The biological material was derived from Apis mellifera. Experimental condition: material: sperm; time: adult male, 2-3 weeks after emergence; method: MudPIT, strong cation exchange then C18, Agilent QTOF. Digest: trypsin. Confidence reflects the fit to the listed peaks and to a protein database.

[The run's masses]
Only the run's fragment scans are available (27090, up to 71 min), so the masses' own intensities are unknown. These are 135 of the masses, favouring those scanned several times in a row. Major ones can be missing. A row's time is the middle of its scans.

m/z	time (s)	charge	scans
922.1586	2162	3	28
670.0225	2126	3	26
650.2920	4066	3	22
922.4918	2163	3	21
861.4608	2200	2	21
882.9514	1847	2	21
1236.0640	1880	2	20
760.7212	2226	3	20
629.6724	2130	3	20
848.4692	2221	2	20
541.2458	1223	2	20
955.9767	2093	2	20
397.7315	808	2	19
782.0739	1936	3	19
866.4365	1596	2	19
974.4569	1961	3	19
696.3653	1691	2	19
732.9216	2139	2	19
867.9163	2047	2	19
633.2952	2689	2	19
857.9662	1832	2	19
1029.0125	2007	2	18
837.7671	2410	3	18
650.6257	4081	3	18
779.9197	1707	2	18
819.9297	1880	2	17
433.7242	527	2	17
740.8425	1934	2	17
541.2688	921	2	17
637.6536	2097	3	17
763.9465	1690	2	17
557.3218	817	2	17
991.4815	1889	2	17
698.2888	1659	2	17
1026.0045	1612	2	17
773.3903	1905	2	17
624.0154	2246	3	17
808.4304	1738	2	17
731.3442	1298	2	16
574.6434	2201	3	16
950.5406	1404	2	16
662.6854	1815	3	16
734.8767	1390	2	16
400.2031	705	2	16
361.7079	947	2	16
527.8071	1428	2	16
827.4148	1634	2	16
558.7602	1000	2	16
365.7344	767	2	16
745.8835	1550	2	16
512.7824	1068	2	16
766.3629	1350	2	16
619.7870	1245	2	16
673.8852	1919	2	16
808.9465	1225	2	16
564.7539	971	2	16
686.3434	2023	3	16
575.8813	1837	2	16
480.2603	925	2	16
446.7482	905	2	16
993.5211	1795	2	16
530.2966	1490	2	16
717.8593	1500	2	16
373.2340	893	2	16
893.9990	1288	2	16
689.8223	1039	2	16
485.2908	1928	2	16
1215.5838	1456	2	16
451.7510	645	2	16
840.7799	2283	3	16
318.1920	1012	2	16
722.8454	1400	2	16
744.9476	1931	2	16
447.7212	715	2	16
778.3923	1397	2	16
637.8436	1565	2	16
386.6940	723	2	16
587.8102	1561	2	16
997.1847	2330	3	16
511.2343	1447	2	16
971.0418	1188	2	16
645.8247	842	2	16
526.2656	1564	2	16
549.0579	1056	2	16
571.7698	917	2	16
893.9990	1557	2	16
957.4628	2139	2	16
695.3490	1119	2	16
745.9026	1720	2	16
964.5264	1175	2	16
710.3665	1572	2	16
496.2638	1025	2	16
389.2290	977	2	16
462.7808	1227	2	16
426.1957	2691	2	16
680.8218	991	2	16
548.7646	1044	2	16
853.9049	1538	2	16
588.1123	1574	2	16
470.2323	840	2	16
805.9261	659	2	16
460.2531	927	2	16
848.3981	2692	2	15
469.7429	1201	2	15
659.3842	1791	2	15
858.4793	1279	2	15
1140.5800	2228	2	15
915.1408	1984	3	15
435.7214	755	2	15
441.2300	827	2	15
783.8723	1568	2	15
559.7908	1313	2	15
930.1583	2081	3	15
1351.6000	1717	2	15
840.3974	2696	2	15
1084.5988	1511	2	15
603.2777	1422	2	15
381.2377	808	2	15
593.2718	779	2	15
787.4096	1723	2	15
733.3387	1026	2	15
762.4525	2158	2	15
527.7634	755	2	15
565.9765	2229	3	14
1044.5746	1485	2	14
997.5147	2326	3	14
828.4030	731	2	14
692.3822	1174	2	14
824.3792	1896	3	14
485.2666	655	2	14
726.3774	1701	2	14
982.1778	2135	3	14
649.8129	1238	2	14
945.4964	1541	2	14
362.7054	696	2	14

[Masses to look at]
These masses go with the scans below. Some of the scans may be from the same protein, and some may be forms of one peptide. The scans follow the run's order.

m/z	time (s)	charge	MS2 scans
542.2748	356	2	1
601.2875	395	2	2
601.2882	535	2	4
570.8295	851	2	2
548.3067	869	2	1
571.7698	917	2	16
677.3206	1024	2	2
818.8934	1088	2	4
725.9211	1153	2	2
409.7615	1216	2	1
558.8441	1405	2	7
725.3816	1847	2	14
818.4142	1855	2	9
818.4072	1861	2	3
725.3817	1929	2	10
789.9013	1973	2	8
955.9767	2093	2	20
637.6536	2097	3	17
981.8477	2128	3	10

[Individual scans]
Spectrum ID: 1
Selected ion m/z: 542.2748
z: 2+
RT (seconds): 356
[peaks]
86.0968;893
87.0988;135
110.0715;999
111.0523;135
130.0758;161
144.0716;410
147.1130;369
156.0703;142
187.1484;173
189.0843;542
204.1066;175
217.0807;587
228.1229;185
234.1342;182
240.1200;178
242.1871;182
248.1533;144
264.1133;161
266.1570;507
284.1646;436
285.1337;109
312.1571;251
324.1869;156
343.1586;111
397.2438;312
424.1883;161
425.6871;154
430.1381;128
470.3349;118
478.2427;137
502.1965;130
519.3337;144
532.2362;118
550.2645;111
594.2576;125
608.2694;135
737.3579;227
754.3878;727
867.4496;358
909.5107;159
Fragment matches: 110.0715 -> imm H; 86.0968 -> imm L/I; 754.3878 -> y6; 217.0807 -> b2; 189.0843 -> a2; 266.1570 -> y2-H2O; 284.1646 -> y2; 147.1130 -> y1; 867.4496 -> y7; 397.2438 -> y3; 312.1571 -> b3-H2O; 737.3579 -> y6-NH3; 87.0988 -> imm L/I+i; 343.1586 -> internal LND
Likeliest peptide: DTLNDQLHK (99%)
From: Phosphotransferase (LOC551005, A0A7M7LLV0)

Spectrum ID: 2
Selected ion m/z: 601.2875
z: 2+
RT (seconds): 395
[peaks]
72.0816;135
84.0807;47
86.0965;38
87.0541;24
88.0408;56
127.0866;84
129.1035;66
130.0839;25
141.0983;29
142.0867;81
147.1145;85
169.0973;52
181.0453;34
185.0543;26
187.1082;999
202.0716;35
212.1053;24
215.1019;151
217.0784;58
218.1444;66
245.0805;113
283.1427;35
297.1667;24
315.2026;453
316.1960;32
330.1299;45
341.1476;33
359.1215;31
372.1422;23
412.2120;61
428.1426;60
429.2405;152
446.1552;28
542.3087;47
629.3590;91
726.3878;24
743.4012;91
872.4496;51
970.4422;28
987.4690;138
Fragment matches: 187.1082 -> a2; 315.2026 -> y3; 429.2405 -> y4; 215.1019 -> b2; 987.4690 -> y9; 72.0816 -> imm V; 245.0805 -> internal DE; 629.3590 -> y6; 743.4012 -> y7; 147.1145 -> y1; 129.1035 -> y1-H2O; 218.1444 -> y2; 412.2120 -> y4-NH3; 217.0784 -> internal DE-CO; 88.0408 -> a1; 169.0973 -> internal PA; 872.4496 -> y8; 542.3087 -> y5; 84.0807 -> imm K-NH3; 330.1299 -> b3; 86.0965 -> imm L/I; 283.1427 -> internal NPA; 359.1215 -> internal DEN; 141.0983 -> internal PA-CO; 446.1552 -> internal DENS; 970.4422 -> y9-NH3; 130.0839 -> y1-NH3; 726.3878 -> y7-NH3; 87.0541 -> imm N; 212.1053 -> internal NP
Likeliest peptide: DVDENSINPAK (99%)
From: Phosphotransferase (LOC551005, A0A7M7LLV0)

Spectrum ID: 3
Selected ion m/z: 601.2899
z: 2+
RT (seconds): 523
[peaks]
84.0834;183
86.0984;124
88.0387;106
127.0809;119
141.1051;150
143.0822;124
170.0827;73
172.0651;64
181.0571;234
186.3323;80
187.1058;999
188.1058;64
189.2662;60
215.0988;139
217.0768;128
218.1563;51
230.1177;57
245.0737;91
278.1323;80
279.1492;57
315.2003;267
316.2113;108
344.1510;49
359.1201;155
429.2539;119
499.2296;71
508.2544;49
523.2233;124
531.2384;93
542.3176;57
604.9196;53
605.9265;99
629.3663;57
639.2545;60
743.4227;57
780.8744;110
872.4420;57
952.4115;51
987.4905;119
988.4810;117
Same precursor as scan 2, but 2 min later. The peaks in common include that scan's b2, y3, y5, y6, y8 and y9.
Fragment matches: 187.1058 -> a2; 315.2003 -> y3; 84.0834 -> imm K-NH3; 359.1201 -> internal DEN; 215.0988 -> b2; 86.0984 -> imm L/I; 429.2539 -> y4; 987.4905 -> y9; 988.4810 -> y9+i; 88.0387 -> a1; 245.0737 -> internal DE; 188.1058 -> a2+i; 542.3176 -> y5; 629.3663 -> y6; 743.4227 -> y7; 872.4420 -> y8; 218.1563 -> y2; 344.1510 -> internal VDE
Likeliest peptide: DVDENSINPAK (99%)
From: Phosphotransferase (LOC551005, A0A7M7LLV0)

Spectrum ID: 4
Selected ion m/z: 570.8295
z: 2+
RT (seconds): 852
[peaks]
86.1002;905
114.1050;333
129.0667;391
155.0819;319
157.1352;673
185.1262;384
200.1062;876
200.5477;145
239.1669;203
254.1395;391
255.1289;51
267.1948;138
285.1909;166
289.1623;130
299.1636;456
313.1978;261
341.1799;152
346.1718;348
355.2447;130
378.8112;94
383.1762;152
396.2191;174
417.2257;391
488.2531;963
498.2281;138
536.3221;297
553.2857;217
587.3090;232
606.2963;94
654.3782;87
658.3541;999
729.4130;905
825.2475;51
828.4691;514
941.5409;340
Fragment matches: 658.3541 -> y7; 488.2531 -> y5; 729.4130 -> y8; 200.1062 -> b3; 157.1352 -> internal AL-CO; 828.4691 -> y9; 129.0667 -> b2; 417.2257 -> y4; 185.1262 -> internal AL; 346.1718 -> y3; 941.5409 -> y10; 536.3221 -> b7-H2O; 313.1978 -> b4; 587.3090 -> y6; 285.1909 -> a4; 289.1623 -> y2
Likeliest peptide: GAALVAAVAAGNR (99%)
From: Phosphotransferase (LOC551005, A0A7M7LLV0)

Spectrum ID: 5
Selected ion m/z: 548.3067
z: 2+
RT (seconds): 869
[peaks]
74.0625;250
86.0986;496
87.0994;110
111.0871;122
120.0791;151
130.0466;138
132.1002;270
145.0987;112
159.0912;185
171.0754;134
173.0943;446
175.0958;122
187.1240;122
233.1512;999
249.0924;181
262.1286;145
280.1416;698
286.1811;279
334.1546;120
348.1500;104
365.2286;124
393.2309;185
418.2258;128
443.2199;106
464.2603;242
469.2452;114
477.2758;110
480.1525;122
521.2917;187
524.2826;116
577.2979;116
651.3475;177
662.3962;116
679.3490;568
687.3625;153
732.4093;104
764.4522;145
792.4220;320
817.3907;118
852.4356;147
Fragment matches: 233.1512 -> y2; 280.1416 -> b3; 679.3490 -> b8; 86.0986 -> imm L/I; 173.0943 -> internal AT; 792.4220 -> b9; 286.1811 -> y3-H2O; 132.1002 -> y1; 74.0625 -> imm T; 464.2603 -> b5; 393.2309 -> b4; 262.1286 -> b3-H2O; 764.4522 -> a9; 365.2286 -> a4; 145.0987 -> internal AT-CO; 477.2758 -> y10^2
Likeliest peptide: AAHLASAGIATL (90%)
From: Phosphotransferase (LOC551005, A0A7M7LLV0)

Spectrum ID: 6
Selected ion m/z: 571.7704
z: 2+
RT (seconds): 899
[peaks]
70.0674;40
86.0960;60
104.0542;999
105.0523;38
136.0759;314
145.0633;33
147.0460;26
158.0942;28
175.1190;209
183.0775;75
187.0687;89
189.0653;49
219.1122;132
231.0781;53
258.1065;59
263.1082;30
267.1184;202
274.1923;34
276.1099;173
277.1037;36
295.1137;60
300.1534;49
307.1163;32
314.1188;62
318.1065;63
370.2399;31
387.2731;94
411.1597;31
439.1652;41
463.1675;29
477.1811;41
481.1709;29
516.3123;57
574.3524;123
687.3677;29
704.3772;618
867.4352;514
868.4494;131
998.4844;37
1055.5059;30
Fragment matches: 104.0542 -> imm M; 704.3772 -> y6; 867.4352 -> y7; 136.0759 -> imm Y; 175.1190 -> y1; 267.1184 -> internal MY-CO; 276.1099 -> b3; 868.4494 -> y7+i; 387.2731 -> y3; 187.0687 -> internal GE; 86.0960 -> imm L/I; 295.1137 -> internal MY; 516.3123 -> y4; 300.1534 -> internal GEL; 439.1652 -> b4; 998.4844 -> y8; 274.1923 -> y2; 145.0633 -> b2; 370.2399 -> y3-NH3; 1055.5059 -> y9; 687.3677 -> y6-NH3; 481.1709 -> internal YMGE; 158.0942 -> y1-NH3
Likeliest peptide: SGMYMGELVR (99%)
From: Phosphotransferase (LOC551005, A0A7M7LLV0)

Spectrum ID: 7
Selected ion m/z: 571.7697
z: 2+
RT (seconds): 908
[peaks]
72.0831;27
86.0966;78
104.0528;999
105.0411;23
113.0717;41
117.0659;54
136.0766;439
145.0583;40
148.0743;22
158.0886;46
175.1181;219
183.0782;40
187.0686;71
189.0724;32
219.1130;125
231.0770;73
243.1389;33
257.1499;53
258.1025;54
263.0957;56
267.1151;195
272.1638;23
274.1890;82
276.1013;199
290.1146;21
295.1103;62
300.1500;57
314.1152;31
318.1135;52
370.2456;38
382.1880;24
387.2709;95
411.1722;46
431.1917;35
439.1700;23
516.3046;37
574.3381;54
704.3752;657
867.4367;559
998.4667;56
Same precursor as scan 6 and at about the same time. The peaks in common include that scan's b4, y1, y2, y3, y4, y6, y7 and y8.
Fragment matches: 104.0528 -> imm M; 704.3752 -> y6; 867.4367 -> y7; 136.0766 -> imm Y; 175.1181 -> y1; 276.1013 -> b3; 267.1151 -> internal MY-CO; 387.2709 -> y3; 274.1890 -> y2; 86.0966 -> imm L/I; 187.0686 -> internal GE; 295.1103 -> internal MY; 300.1500 -> internal GEL; 998.4667 -> y8; 117.0659 -> a2; 318.1135 -> internal MGE; 158.0886 -> y1-NH3; 411.1722 -> a4; 145.0583 -> b2; 370.2456 -> y3-NH3; 516.3046 -> y4; 431.1917 -> internal MGEL; 189.0724 -> internal GM; 72.0831 -> imm V; 439.1700 -> b4
Likeliest peptide: SGMYMGELVR (99%)
From: Phosphotransferase (LOC551005, A0A7M7LLV0)

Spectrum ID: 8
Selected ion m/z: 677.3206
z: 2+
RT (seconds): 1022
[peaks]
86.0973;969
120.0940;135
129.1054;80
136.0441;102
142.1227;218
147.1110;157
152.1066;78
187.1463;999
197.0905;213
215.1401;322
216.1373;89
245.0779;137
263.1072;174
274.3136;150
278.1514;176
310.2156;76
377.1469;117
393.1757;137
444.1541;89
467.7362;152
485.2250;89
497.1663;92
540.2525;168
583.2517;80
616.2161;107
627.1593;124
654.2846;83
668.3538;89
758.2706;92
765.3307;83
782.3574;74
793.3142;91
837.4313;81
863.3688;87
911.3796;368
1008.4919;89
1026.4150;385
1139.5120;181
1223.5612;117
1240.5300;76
Fragment matches: 187.1463 -> a2; 86.0973 -> imm L/I; 1026.4150 -> y8; 911.3796 -> y7; 215.1401 -> b2; 1139.5120 -> y9; 278.1514 -> y2; 540.2525 -> y4; 147.1110 -> y1; 245.0779 -> internal DE; 393.1757 -> y3; 377.1469 -> internal NFD; 1223.5612 -> y10-NH3; 654.2846 -> y5; 765.3307 -> y6-NH3; 310.2156 -> b3-H2O; 1240.5300 -> y10; 782.3574 -> y6
Likeliest peptide: ITLDEQNFDMK (99%)
From: Phosphotransferase (LOC551005, A0A7M7LLV0)

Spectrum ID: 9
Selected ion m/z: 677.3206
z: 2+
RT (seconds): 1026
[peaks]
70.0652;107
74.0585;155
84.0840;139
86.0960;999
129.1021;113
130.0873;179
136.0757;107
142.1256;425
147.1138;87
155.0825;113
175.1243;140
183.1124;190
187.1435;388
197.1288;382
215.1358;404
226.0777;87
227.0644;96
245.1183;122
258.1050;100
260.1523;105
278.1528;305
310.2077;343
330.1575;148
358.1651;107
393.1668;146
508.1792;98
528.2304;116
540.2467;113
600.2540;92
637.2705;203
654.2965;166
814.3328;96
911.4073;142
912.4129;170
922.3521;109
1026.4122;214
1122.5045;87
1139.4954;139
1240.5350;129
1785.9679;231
The same precursor as scan 8 and at about the same time. Recurring here: that scan's y1, y2, y3, y4, y5, y8, y9 and y10.
Fragment matches: 86.0960 -> imm L/I; 215.1358 -> b2; 187.1435 -> a2; 197.1288 -> b2-H2O; 310.2077 -> b3-H2O; 278.1528 -> y2; 1026.4122 -> y8; 637.2705 -> y5-NH3; 130.0873 -> y1-NH3; 654.2965 -> y5; 74.0585 -> imm T; 393.1668 -> y3; 911.4073 -> y7; 1139.4954 -> y9; 1240.5350 -> y10; 129.1021 -> y1-H2O; 540.2467 -> y4; 358.1651 -> internal LDE; 258.1050 -> internal EQ; 508.1792 -> internal NFDM; 147.1138 -> y1; 1122.5045 -> y9-NH3
Likeliest peptide: ITLDEQNFDMK (99%)
From: Phosphotransferase (LOC551005, A0A7M7LLV0)

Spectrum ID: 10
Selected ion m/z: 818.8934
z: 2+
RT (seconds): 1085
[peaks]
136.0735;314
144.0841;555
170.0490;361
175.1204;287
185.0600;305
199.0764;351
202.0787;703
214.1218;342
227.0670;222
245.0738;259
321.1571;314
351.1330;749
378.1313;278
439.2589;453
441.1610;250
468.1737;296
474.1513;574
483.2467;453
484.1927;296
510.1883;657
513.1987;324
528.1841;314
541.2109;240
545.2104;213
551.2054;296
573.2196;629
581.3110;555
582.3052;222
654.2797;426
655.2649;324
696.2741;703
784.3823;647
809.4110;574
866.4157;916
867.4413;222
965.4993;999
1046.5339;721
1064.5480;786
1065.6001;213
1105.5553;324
Fragment matches: 965.4993 -> y9; 866.4157 -> y8; 1064.5480 -> y10; 1046.5339 -> y10-H2O; 573.2196 -> b5; 474.1513 -> b4; 809.4110 -> y7; 581.3110 -> y5; 483.2467 -> y9^2; 654.2797 -> b6-H2O; 214.1218 -> internal NV; 655.2649 -> b6-NH3; 136.0735 -> imm Y; 321.1571 -> y2-NH3; 175.1204 -> y1; 245.0738 -> b2; 227.0670 -> b2-H2O; 582.3052 -> y11^2; 545.2104 -> a5
Likeliest peptide: DEDNVVVGIDGSVYR (99%)
From: Phosphotransferase (LOC551005, A0A7M7LLV0)

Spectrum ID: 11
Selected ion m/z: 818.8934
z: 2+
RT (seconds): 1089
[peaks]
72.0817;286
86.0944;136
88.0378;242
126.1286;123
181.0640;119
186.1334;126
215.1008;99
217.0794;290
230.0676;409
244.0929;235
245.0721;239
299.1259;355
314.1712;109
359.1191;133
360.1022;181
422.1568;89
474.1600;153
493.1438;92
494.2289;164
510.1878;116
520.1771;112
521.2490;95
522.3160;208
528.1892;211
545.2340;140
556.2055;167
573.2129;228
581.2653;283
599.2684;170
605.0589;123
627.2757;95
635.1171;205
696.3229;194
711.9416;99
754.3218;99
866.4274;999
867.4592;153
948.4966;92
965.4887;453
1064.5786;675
The same precursor as scan 10 and at about the same time. The peaks in common include scan 10's b2, b4, b5, y8 and y9.
Fragment matches: 866.4274 -> y8; 1064.5786 -> y10; 965.4887 -> y9; 217.0794 -> a2; 72.0817 -> imm V; 88.0378 -> a1; 245.0721 -> b2; 573.2129 -> b5; 696.3229 -> y6; 360.1022 -> b3; 556.2055 -> b5-NH3; 474.1600 -> b4; 86.0944 -> imm L/I; 359.1191 -> internal EDN; 754.3218 -> b7-NH3; 948.4966 -> y9-NH3
Likeliest peptide: DEDNVVVGIDGSVYR (99%)
From: Phosphotransferase (LOC551005, A0A7M7LLV0)

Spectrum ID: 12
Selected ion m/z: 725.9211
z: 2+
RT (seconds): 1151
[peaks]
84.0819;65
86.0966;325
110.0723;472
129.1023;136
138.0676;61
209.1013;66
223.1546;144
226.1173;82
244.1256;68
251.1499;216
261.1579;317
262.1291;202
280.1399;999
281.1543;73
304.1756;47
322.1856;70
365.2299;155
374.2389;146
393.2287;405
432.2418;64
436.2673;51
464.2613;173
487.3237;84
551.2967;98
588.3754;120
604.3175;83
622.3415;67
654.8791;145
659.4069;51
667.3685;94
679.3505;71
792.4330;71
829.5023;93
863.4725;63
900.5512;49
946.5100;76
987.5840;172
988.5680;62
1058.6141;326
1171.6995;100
Against scan 5, the neutral mass is about 355.23 Da heavier. Shared peaks include that scan's b3, b4, b5, b8 and b9. Shifted by that mass, divided by the ion's charge: that scan's y1 to 487.3237 (y4 here), y2 to 588.3754 (y5 here), y10^2 to 654.8791 (y13^2 here).
Fragment matches: 280.1399 -> b3; 110.0723 -> imm H; 393.2287 -> b4; 1058.6141 -> y11; 86.0966 -> imm L/I; 261.1579 -> y2; 251.1499 -> internal HL; 262.1291 -> b3-H2O; 464.2613 -> b5; 987.5840 -> y10; 365.2299 -> a4; 374.2389 -> y3; 654.8791 -> y13^2; 223.1546 -> internal HL-CO; 129.1023 -> y1-H2O; 588.3754 -> y5; 1171.6995 -> y12; 551.2967 -> b6; 829.5023 -> y8; 487.3237 -> y4; 604.3175 -> b7-H2O; 946.5100 -> b11-H2O; 679.3505 -> b8; 792.4330 -> b9; 322.1856 -> internal AHL; 244.1256 -> y2-NH3; 622.3415 -> b7; 209.1013 -> internal AH; 84.0819 -> imm K-NH3; 432.2418 -> b10^2; 863.4725 -> b10; 436.2673 -> a5; 659.4069 -> y6; 900.5512 -> y9
Likeliest peptide: AAHLASAGIATLLNK (99%)
From: Phosphotransferase (LOC551005, A0A7M7LLV0)

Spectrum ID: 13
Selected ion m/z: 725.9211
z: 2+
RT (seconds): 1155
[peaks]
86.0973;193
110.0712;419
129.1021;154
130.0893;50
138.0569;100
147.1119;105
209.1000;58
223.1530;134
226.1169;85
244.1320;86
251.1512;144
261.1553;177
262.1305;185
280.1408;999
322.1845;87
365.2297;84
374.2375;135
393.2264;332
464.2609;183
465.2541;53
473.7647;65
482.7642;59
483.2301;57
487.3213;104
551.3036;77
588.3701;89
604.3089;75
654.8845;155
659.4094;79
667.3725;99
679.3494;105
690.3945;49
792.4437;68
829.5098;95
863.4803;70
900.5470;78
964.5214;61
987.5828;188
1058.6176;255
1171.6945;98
Same precursor as scan 12 and at about the same time. Shared peaks include that scan's y5, y6, y8, y9, y10, y11, y12 and y13^2.
Fragment matches: 280.1408 -> b3; 110.0712 -> imm H; 393.2264 -> b4; 1058.6176 -> y11; 86.0973 -> imm L/I; 987.5828 -> y10; 262.1305 -> b3-H2O; 464.2609 -> b5; 261.1553 -> y2; 654.8845 -> y13^2; 129.1021 -> y1-H2O; 251.1512 -> internal HL; 374.2375 -> y3; 223.1530 -> internal HL-CO; 679.3494 -> b8; 147.1119 -> y1; 487.3213 -> y4; 1171.6945 -> y12; 829.5098 -> y8; 588.3701 -> y5; 322.1845 -> internal AHL; 244.1320 -> y2-NH3; 365.2297 -> a4; 659.4094 -> y6; 900.5470 -> y9; 551.3036 -> b6; 604.3089 -> b7-H2O; 863.4803 -> b10; 792.4437 -> b9; 473.7647 -> b11-H2O^2; 964.5214 -> b11; 482.7642 -> b11^2; 209.1000 -> internal AH; 130.0893 -> y1-NH3; 690.3945 -> y14^2
Likeliest peptide: AAHLASAGIATLLNK (99%)
From: Phosphotransferase (LOC551005, A0A7M7LLV0)

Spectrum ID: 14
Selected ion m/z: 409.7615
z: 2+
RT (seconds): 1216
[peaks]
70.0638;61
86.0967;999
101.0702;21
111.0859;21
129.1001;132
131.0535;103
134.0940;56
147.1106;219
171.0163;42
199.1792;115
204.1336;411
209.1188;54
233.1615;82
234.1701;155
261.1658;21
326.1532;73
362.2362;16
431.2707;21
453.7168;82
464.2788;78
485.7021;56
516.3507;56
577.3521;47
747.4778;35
Fragment matches: 86.0967 -> imm L/I; 204.1336 -> y2; 147.1106 -> y1; 129.1001 -> y1-H2O; 464.2788 -> y4; 577.3521 -> y5; 747.4778 -> y7; 101.0702 -> a2
Likeliest peptide: AGLLFIGK (99%)
From: Phosphotransferase (LOC551005, A0A7M7LLV0)

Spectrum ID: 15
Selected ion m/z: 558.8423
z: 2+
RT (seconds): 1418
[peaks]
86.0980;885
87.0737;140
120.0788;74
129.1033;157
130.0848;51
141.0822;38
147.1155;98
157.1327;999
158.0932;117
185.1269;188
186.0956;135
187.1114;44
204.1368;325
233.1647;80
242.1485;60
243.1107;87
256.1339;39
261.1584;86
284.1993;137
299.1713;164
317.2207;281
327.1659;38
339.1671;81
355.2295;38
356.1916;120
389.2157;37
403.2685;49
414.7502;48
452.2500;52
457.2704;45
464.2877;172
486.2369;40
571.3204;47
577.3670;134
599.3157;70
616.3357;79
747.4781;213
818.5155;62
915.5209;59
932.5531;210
Against scan 14, this peptide measures about 298.16 Da heavier. The peaks in common include scan 14's y1, y2, y4 and y7.
Fragment matches: 157.1327 -> a2; 86.0980 -> imm L/I; 204.1368 -> y2; 317.2207 -> y3; 747.4781 -> y7; 932.5531 -> y9; 185.1269 -> b2; 464.2877 -> y4; 299.1713 -> b3; 129.1033 -> y1-H2O; 284.1993 -> internal GLL; 577.3670 -> y5; 356.1916 -> internal INAG; 147.1155 -> y1; 243.1107 -> internal NAG; 261.1584 -> internal LF; 233.1647 -> internal LF-CO; 120.0788 -> imm F; 818.5155 -> y8; 242.1485 -> internal AGL; 915.5209 -> y9-NH3; 130.0848 -> y1-NH3; 187.1114 -> y2-NH3; 355.2295 -> internal AGLL
Likeliest peptide: AINAGLLFIGK (99%)
From: Phosphotransferase (LOC551005, A0A7M7LLV0)

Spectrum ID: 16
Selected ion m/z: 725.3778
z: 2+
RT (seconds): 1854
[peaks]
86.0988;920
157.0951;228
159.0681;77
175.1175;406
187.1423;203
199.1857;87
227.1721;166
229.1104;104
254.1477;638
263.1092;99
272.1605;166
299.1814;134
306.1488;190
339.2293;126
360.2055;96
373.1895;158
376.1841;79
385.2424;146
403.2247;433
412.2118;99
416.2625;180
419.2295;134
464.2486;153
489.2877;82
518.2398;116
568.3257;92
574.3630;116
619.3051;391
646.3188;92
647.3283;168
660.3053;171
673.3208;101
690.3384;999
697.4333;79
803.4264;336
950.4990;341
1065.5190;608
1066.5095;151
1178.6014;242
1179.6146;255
Fragment matches: 690.3384 -> y6; 86.0988 -> imm L/I; 254.1477 -> b3-H2O; 1065.5190 -> y9; 403.2247 -> y3; 175.1175 -> y1; 619.3051 -> y5; 950.4990 -> y8; 803.4264 -> y7; 1179.6146 -> y10+i; 1178.6014 -> y10; 647.3283 -> b6; 227.1721 -> internal LL; 272.1605 -> b3; 1066.5095 -> y9+i; 385.2424 -> b4; 518.2398 -> y4; 673.3208 -> y6-NH3; 376.1841 -> internal LDF
Likeliest peptide: GTLLDFIATDIDR (99%)
From: Phosphotransferase (LOC551005, A0A7M7LLV0)

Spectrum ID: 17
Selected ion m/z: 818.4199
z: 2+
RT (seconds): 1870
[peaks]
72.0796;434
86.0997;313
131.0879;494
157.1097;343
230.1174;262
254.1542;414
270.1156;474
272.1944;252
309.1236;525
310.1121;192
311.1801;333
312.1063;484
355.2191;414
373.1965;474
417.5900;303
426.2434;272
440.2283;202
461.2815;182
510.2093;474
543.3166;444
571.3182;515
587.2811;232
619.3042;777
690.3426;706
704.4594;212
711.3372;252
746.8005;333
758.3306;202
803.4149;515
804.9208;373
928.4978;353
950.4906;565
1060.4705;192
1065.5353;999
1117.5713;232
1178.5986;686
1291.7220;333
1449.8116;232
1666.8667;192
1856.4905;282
Against scan 16, the neutral mass is about 186.08 Da heavier. Shared peaks include that scan's y5, y6, y7, y8, y9 and y10. Shifted by that mass: scan 16's b4 to 571.3182 (b6 here).
Fragment matches: 1065.5353 -> y9; 619.3042 -> y5; 690.3426 -> y6; 1178.5986 -> y10; 950.4906 -> y8; 571.3182 -> b6; 803.4149 -> y7; 543.3166 -> a6; 928.4978 -> b9-H2O; 157.1097 -> y1-H2O; 1291.7220 -> y11; 1449.8116 -> y13; 440.2283 -> b5-H2O
Likeliest peptide: GEGTLLDFIATDIDR (90%)
From: Phosphotransferase (LOC551005, A0A7M7LLV0)

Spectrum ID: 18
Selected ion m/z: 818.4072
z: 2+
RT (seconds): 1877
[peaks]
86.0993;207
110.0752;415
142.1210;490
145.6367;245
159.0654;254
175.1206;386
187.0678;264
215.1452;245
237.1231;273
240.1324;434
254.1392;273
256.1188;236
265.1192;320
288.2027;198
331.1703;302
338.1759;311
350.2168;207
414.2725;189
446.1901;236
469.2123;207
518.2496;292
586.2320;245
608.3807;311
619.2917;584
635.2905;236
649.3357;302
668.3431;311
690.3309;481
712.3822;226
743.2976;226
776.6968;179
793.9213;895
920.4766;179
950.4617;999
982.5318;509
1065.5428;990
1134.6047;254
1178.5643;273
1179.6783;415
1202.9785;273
The same precursor as scan 17 and at about the same time. The peaks in common include scan 17's y5, y6 and y9.
Fragment matches: 950.4617 -> y8; 1065.5428 -> y9; 619.2917 -> y5; 690.3309 -> y6; 175.1206 -> y1; 668.3431 -> b7-H2O; 518.2496 -> y4; 1178.5643 -> y10; 187.0678 -> b2; 86.0993 -> imm L/I
Likeliest peptide: GEGTLLDFIATDIDR (90%)
From: Phosphotransferase (LOC551005, A0A7M7LLV0)

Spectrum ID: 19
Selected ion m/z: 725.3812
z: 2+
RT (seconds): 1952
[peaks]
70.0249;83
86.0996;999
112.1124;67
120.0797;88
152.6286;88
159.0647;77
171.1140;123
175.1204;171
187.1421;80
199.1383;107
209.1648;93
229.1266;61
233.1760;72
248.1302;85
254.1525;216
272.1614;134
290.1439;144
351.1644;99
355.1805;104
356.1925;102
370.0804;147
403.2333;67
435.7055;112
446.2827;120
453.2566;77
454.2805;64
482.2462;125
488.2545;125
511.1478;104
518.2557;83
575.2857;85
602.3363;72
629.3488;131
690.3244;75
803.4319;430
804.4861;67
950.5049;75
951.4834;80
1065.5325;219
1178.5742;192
The same precursor as scan 16, but 2 min later. The peaks in common include that scan's b3, y1, y3, y6, y7, y8 and y9.
Fragment matches: 86.0996 -> imm L/I; 803.4319 -> y7; 1065.5325 -> y9; 254.1525 -> b3-H2O; 1178.5742 -> y10; 175.1204 -> y1; 290.1439 -> y2; 272.1614 -> b3; 629.3488 -> b6-H2O; 120.0797 -> imm F; 518.2557 -> y4; 690.3244 -> y6; 950.5049 -> y8; 403.2333 -> y3
Likeliest peptide: GTLLDFIATDIDR (98%)
From: Phosphotransferase (LOC551005, A0A7M7LLV0)

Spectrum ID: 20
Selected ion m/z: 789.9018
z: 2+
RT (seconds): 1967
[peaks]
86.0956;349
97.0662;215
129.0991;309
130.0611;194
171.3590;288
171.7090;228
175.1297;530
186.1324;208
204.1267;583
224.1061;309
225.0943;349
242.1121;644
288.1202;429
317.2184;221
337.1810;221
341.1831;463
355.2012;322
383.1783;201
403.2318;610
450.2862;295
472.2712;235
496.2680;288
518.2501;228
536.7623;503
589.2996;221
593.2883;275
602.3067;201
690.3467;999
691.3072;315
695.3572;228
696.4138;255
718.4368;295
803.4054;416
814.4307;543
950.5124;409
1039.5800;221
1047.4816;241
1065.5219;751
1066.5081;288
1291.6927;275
Relative to scan 18, the neutral mass is about 57.01 Da lighter. Shared peaks include that scan's y4, y6 and y9.
Fragment matches: 690.3467 -> y6; 1065.5219 -> y9; 403.2318 -> y3; 288.1202 -> b3; 950.5124 -> y8; 86.0956 -> imm L/I; 496.2680 -> b5-H2O; 1066.5081 -> y9+i; 1291.6927 -> y11; 518.2501 -> y4
Likeliest peptide: EGTLLDFIATDIDR (98%)
From: Phosphotransferase (LOC551005, A0A7M7LLV0)

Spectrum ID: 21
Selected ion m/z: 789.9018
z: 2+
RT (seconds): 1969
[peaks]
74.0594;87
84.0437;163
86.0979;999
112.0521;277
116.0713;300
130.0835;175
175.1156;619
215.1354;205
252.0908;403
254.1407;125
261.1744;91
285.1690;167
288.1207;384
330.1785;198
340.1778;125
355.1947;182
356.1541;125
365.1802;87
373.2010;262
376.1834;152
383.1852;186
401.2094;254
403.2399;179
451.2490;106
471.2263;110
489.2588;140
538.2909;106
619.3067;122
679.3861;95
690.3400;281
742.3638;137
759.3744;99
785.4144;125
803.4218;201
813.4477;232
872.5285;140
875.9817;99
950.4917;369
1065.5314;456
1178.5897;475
The same precursor as scan 20 and at about the same time. Shared peaks include scan 20's b3, y3, y6, y8 and y9.
Fragment matches: 86.0979 -> imm L/I; 175.1156 -> y1; 1178.5897 -> y10; 1065.5314 -> y9; 288.1207 -> b3; 950.4917 -> y8; 690.3400 -> y6; 401.2094 -> b4; 215.1354 -> internal TL; 803.4218 -> y7; 383.1852 -> b4-H2O; 403.2399 -> y3; 84.0437 -> imm E-H2O; 376.1834 -> internal LDF; 785.4144 -> y7-H2O; 619.3067 -> y5; 74.0594 -> imm T
Likeliest peptide: EGTLLDFIATDIDR (99%)
From: Phosphotransferase (LOC551005, A0A7M7LLV0)

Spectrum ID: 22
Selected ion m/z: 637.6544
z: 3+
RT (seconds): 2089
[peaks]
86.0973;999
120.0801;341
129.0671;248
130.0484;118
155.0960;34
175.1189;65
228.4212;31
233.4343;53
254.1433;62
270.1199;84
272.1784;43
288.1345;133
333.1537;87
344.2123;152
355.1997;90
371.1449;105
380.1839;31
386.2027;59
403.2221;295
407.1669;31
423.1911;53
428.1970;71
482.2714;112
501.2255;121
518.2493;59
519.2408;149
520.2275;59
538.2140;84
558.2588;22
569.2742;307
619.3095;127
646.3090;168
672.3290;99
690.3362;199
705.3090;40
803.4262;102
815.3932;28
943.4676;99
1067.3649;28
Compared with scan 17, this peptide measures about 275.12 Da heavier. Recurring here: that scan's y5, y6 and y7.
Fragment matches: 86.0973 -> imm L/I; 120.0801 -> imm F; 403.2221 -> y3; 129.0671 -> b2; 690.3362 -> y6; 619.3095 -> y5; 501.2255 -> b6-H2O; 803.4262 -> y7; 672.3290 -> y6-H2O; 943.4676 -> b10-H2O; 333.1537 -> b4; 175.1189 -> y1; 386.2027 -> y3-NH3; 518.2493 -> y4
Likeliest peptide: GAFGEGTLLDFIATDIDR (90%)
From: Phosphotransferase (LOC551005, A0A7M7LLV0)

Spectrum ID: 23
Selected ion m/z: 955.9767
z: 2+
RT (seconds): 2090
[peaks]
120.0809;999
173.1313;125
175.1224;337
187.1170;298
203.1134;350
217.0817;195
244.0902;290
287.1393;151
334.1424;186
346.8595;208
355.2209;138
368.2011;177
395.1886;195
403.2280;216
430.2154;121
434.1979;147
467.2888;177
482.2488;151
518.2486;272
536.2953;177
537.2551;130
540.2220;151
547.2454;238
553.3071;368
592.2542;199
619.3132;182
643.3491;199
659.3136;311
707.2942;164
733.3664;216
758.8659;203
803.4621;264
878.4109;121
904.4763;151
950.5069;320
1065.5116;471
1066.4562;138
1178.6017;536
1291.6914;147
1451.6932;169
The same neutral mass as scan 22, at another charge and at about the same time. Shared peaks include that scan's y1, y3, y4 and y5.
Fragment matches: 120.0809 -> imm F; 1178.6017 -> y10; 1065.5116 -> y9; 175.1224 -> y1; 950.5069 -> y8; 244.0902 -> internal GEG; 518.2486 -> y4; 403.2280 -> y3; 733.3664 -> b8; 334.1424 -> internal FGE; 619.3132 -> y5; 1291.6914 -> y11
Likeliest peptide: GAFGEGTLLDFIATDIDR (90%)
From: Phosphotransferase (LOC551005, A0A7M7LLV0)

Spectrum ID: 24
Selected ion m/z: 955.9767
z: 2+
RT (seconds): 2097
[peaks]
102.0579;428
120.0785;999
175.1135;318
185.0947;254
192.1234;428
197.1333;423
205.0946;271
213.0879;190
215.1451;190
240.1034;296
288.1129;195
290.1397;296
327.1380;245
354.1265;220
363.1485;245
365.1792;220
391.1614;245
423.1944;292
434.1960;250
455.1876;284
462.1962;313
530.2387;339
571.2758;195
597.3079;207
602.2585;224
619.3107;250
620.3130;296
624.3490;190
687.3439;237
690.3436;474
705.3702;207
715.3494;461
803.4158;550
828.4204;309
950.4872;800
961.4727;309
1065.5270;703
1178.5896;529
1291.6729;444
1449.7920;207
Same precursor as scan 23 and at about the same time. Shared peaks include that scan's y5, y8, y9, y10 and y11.
Fragment matches: 120.0785 -> imm F; 950.4872 -> y8; 1065.5270 -> y9; 803.4158 -> y7; 1178.5896 -> y10; 690.3436 -> y6; 715.3494 -> b8-H2O; 1291.6729 -> y11; 175.1135 -> y1; 462.1962 -> b5; 828.4204 -> b9-H2O; 961.4727 -> b10; 290.1397 -> y2; 205.0946 -> internal FG; 434.1960 -> a5; 619.3107 -> y5; 391.1614 -> internal FGEG; 602.2585 -> b7-H2O; 1449.7920 -> y13; 288.1129 -> internal EGT
Likeliest peptide: GAFGEGTLLDFIATDIDR (99%)
From: Phosphotransferase (LOC551005, A0A7M7LLV0)

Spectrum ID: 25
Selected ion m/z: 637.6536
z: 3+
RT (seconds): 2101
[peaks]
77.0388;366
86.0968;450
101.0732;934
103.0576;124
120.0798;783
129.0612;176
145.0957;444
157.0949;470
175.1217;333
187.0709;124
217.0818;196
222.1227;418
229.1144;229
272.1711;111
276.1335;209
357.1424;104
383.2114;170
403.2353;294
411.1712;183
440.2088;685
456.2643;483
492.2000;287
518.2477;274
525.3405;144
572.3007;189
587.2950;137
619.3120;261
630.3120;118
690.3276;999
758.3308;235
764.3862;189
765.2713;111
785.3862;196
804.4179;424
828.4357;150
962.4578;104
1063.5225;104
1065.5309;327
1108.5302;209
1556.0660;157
The same neutral mass as scan 23, in a different charge state and at about the same time. Recurring here: that scan's y1, y3, y4, y5 and y9.
Fragment matches: 690.3276 -> y6; 101.0732 -> a2; 120.0798 -> imm F; 86.0968 -> imm L/I; 175.1217 -> y1; 1065.5309 -> y9; 403.2353 -> y3; 518.2477 -> y4; 619.3120 -> y5; 229.1144 -> internal LD; 276.1335 -> b3; 1108.5302 -> b11; 217.0818 -> internal TD; 785.3862 -> y7-H2O; 129.0612 -> b2; 828.4357 -> b9-H2O; 187.0709 -> internal GE
Likeliest peptide: GAFGEGTLLDFIATDIDR (99%)
From: Phosphotransferase (LOC551005, A0A7M7LLV0)

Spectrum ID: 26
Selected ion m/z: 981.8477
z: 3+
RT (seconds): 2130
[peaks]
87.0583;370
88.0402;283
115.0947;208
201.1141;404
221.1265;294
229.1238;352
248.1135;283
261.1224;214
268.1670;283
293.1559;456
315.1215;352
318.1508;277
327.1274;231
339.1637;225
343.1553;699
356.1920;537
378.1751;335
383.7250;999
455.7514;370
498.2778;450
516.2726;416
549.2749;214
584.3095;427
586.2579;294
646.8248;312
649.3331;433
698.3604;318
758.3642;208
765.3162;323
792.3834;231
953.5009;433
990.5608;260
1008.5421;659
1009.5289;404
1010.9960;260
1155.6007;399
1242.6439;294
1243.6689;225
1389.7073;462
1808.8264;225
Fragment matches: 343.1553 -> b3; 1008.5421 -> y9; 356.1920 -> internal NLQ; 1389.7073 -> y12; 584.3095 -> b5; 516.2726 -> internal PLGFT; 1009.5289 -> y18^2; 1155.6007 -> y10; 229.1238 -> b2; 698.3604 -> b6; 1242.6439 -> y11; 88.0402 -> a1; 268.1670 -> internal PLG; 990.5608 -> y9-H2O
Likeliest peptide: DLNLQNEVLPLGFTFSFPLDQHGLTK (90%)
From: Phosphotransferase (LOC551005, A0A7M7LLV0)

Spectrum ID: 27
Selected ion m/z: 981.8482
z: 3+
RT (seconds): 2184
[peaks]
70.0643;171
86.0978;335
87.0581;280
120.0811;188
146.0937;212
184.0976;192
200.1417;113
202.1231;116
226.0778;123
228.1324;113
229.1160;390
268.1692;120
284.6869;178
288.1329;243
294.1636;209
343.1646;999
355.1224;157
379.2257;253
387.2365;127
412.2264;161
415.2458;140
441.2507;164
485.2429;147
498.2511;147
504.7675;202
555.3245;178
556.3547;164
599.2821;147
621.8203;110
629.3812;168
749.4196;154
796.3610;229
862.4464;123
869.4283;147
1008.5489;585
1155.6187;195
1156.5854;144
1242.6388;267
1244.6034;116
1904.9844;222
Same precursor as scan 26. Shared peaks include that scan's b3, y9, y10 and y11.
Fragment matches: 343.1646 -> b3; 1008.5489 -> y9; 229.1160 -> b2; 86.0978 -> imm L/I; 1242.6388 -> y11; 1904.9844 -> y17; 504.7675 -> y9^2; 1155.6187 -> y10; 120.0811 -> imm F; 555.3245 -> y5; 70.0643 -> imm P; 268.1692 -> internal PLG; 1244.6034 -> y22^2; 200.1417 -> internal LN-CO; 228.1324 -> internal LN; 621.8203 -> y11^2
Likeliest peptide: DLNLQNEVLPLGFTFSFPLDQHGLTK (90%)
From: Phosphotransferase (LOC551005, A0A7M7LLV0)

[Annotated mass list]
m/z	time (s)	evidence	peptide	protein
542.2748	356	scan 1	DTLNDQLHK	Phosphotransferase (A0A7M7LLV0)
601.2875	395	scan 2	DVDENSINPAK	Phosphotransferase (A0A7M7LLV0)
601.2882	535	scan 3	DVDENSINPAK	Phosphotransferase (A0A7M7LLV0)
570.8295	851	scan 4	GAALVAAVAAGNR	Phosphotransferase (A0A7M7LLV0)
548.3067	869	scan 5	AAHLASAGIATL	Phosphotransferase (A0A7M7LLV0)
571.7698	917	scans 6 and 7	SGMYMGELVR	Phosphotransferase (A0A7M7LLV0)
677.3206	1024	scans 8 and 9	ITLDEQNFDMK	Phosphotransferase (A0A7M7LLV0)
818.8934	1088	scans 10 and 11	DEDNVVVGIDGSVYR	Phosphotransferase (A0A7M7LLV0)
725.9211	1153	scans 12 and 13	AAHLASAGIATLLNK	Phosphotransferase (A0A7M7LLV0)
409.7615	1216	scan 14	AGLLFIGK	Phosphotransferase (A0A7M7LLV0)
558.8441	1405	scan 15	AINAGLLFIGK	Phosphotransferase (A0A7M7LLV0)
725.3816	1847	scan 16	GTLLDFIATDIDR	Phosphotransferase (A0A7M7LLV0)
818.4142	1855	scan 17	GEGTLLDFIATDIDR	Phosphotransferase (A0A7M7LLV0)
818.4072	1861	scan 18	GEGTLLDFIATDIDR	Phosphotransferase (A0A7M7LLV0)
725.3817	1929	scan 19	GTLLDFIATDIDR	Phosphotransferase (A0A7M7LLV0)
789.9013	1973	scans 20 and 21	EGTLLDFIATDIDR	Phosphotransferase (A0A7M7LLV0)
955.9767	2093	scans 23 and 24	GAFGEGTLLDFIATDIDR	Phosphotransferase (A0A7M7LLV0)
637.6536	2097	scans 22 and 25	GAFGEGTLLDFIATDIDR	Phosphotransferase (A0A7M7LLV0)
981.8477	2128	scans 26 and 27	DLNLQNEVLPLGFTFSFPLDQHGLTK	Phosphotransferase (A0A7M7LLV0)

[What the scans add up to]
- Scans 1, 2, 3, 4, 5, 6, 7, 8, 9, 10, 11, 12, 13, 14, 15, 16, 17, 18, 19, 20, 21, 22, 23, 24, 25, 26 and 27: 15 peptides of Phosphotransferase (LOC551005, A0A7M7LLV0). These scans cover residues 61-69, 115-125, 157-182, 284-312, 320-329, 335-345, 406-420, 422-436 and 469-481 of its 481 residues.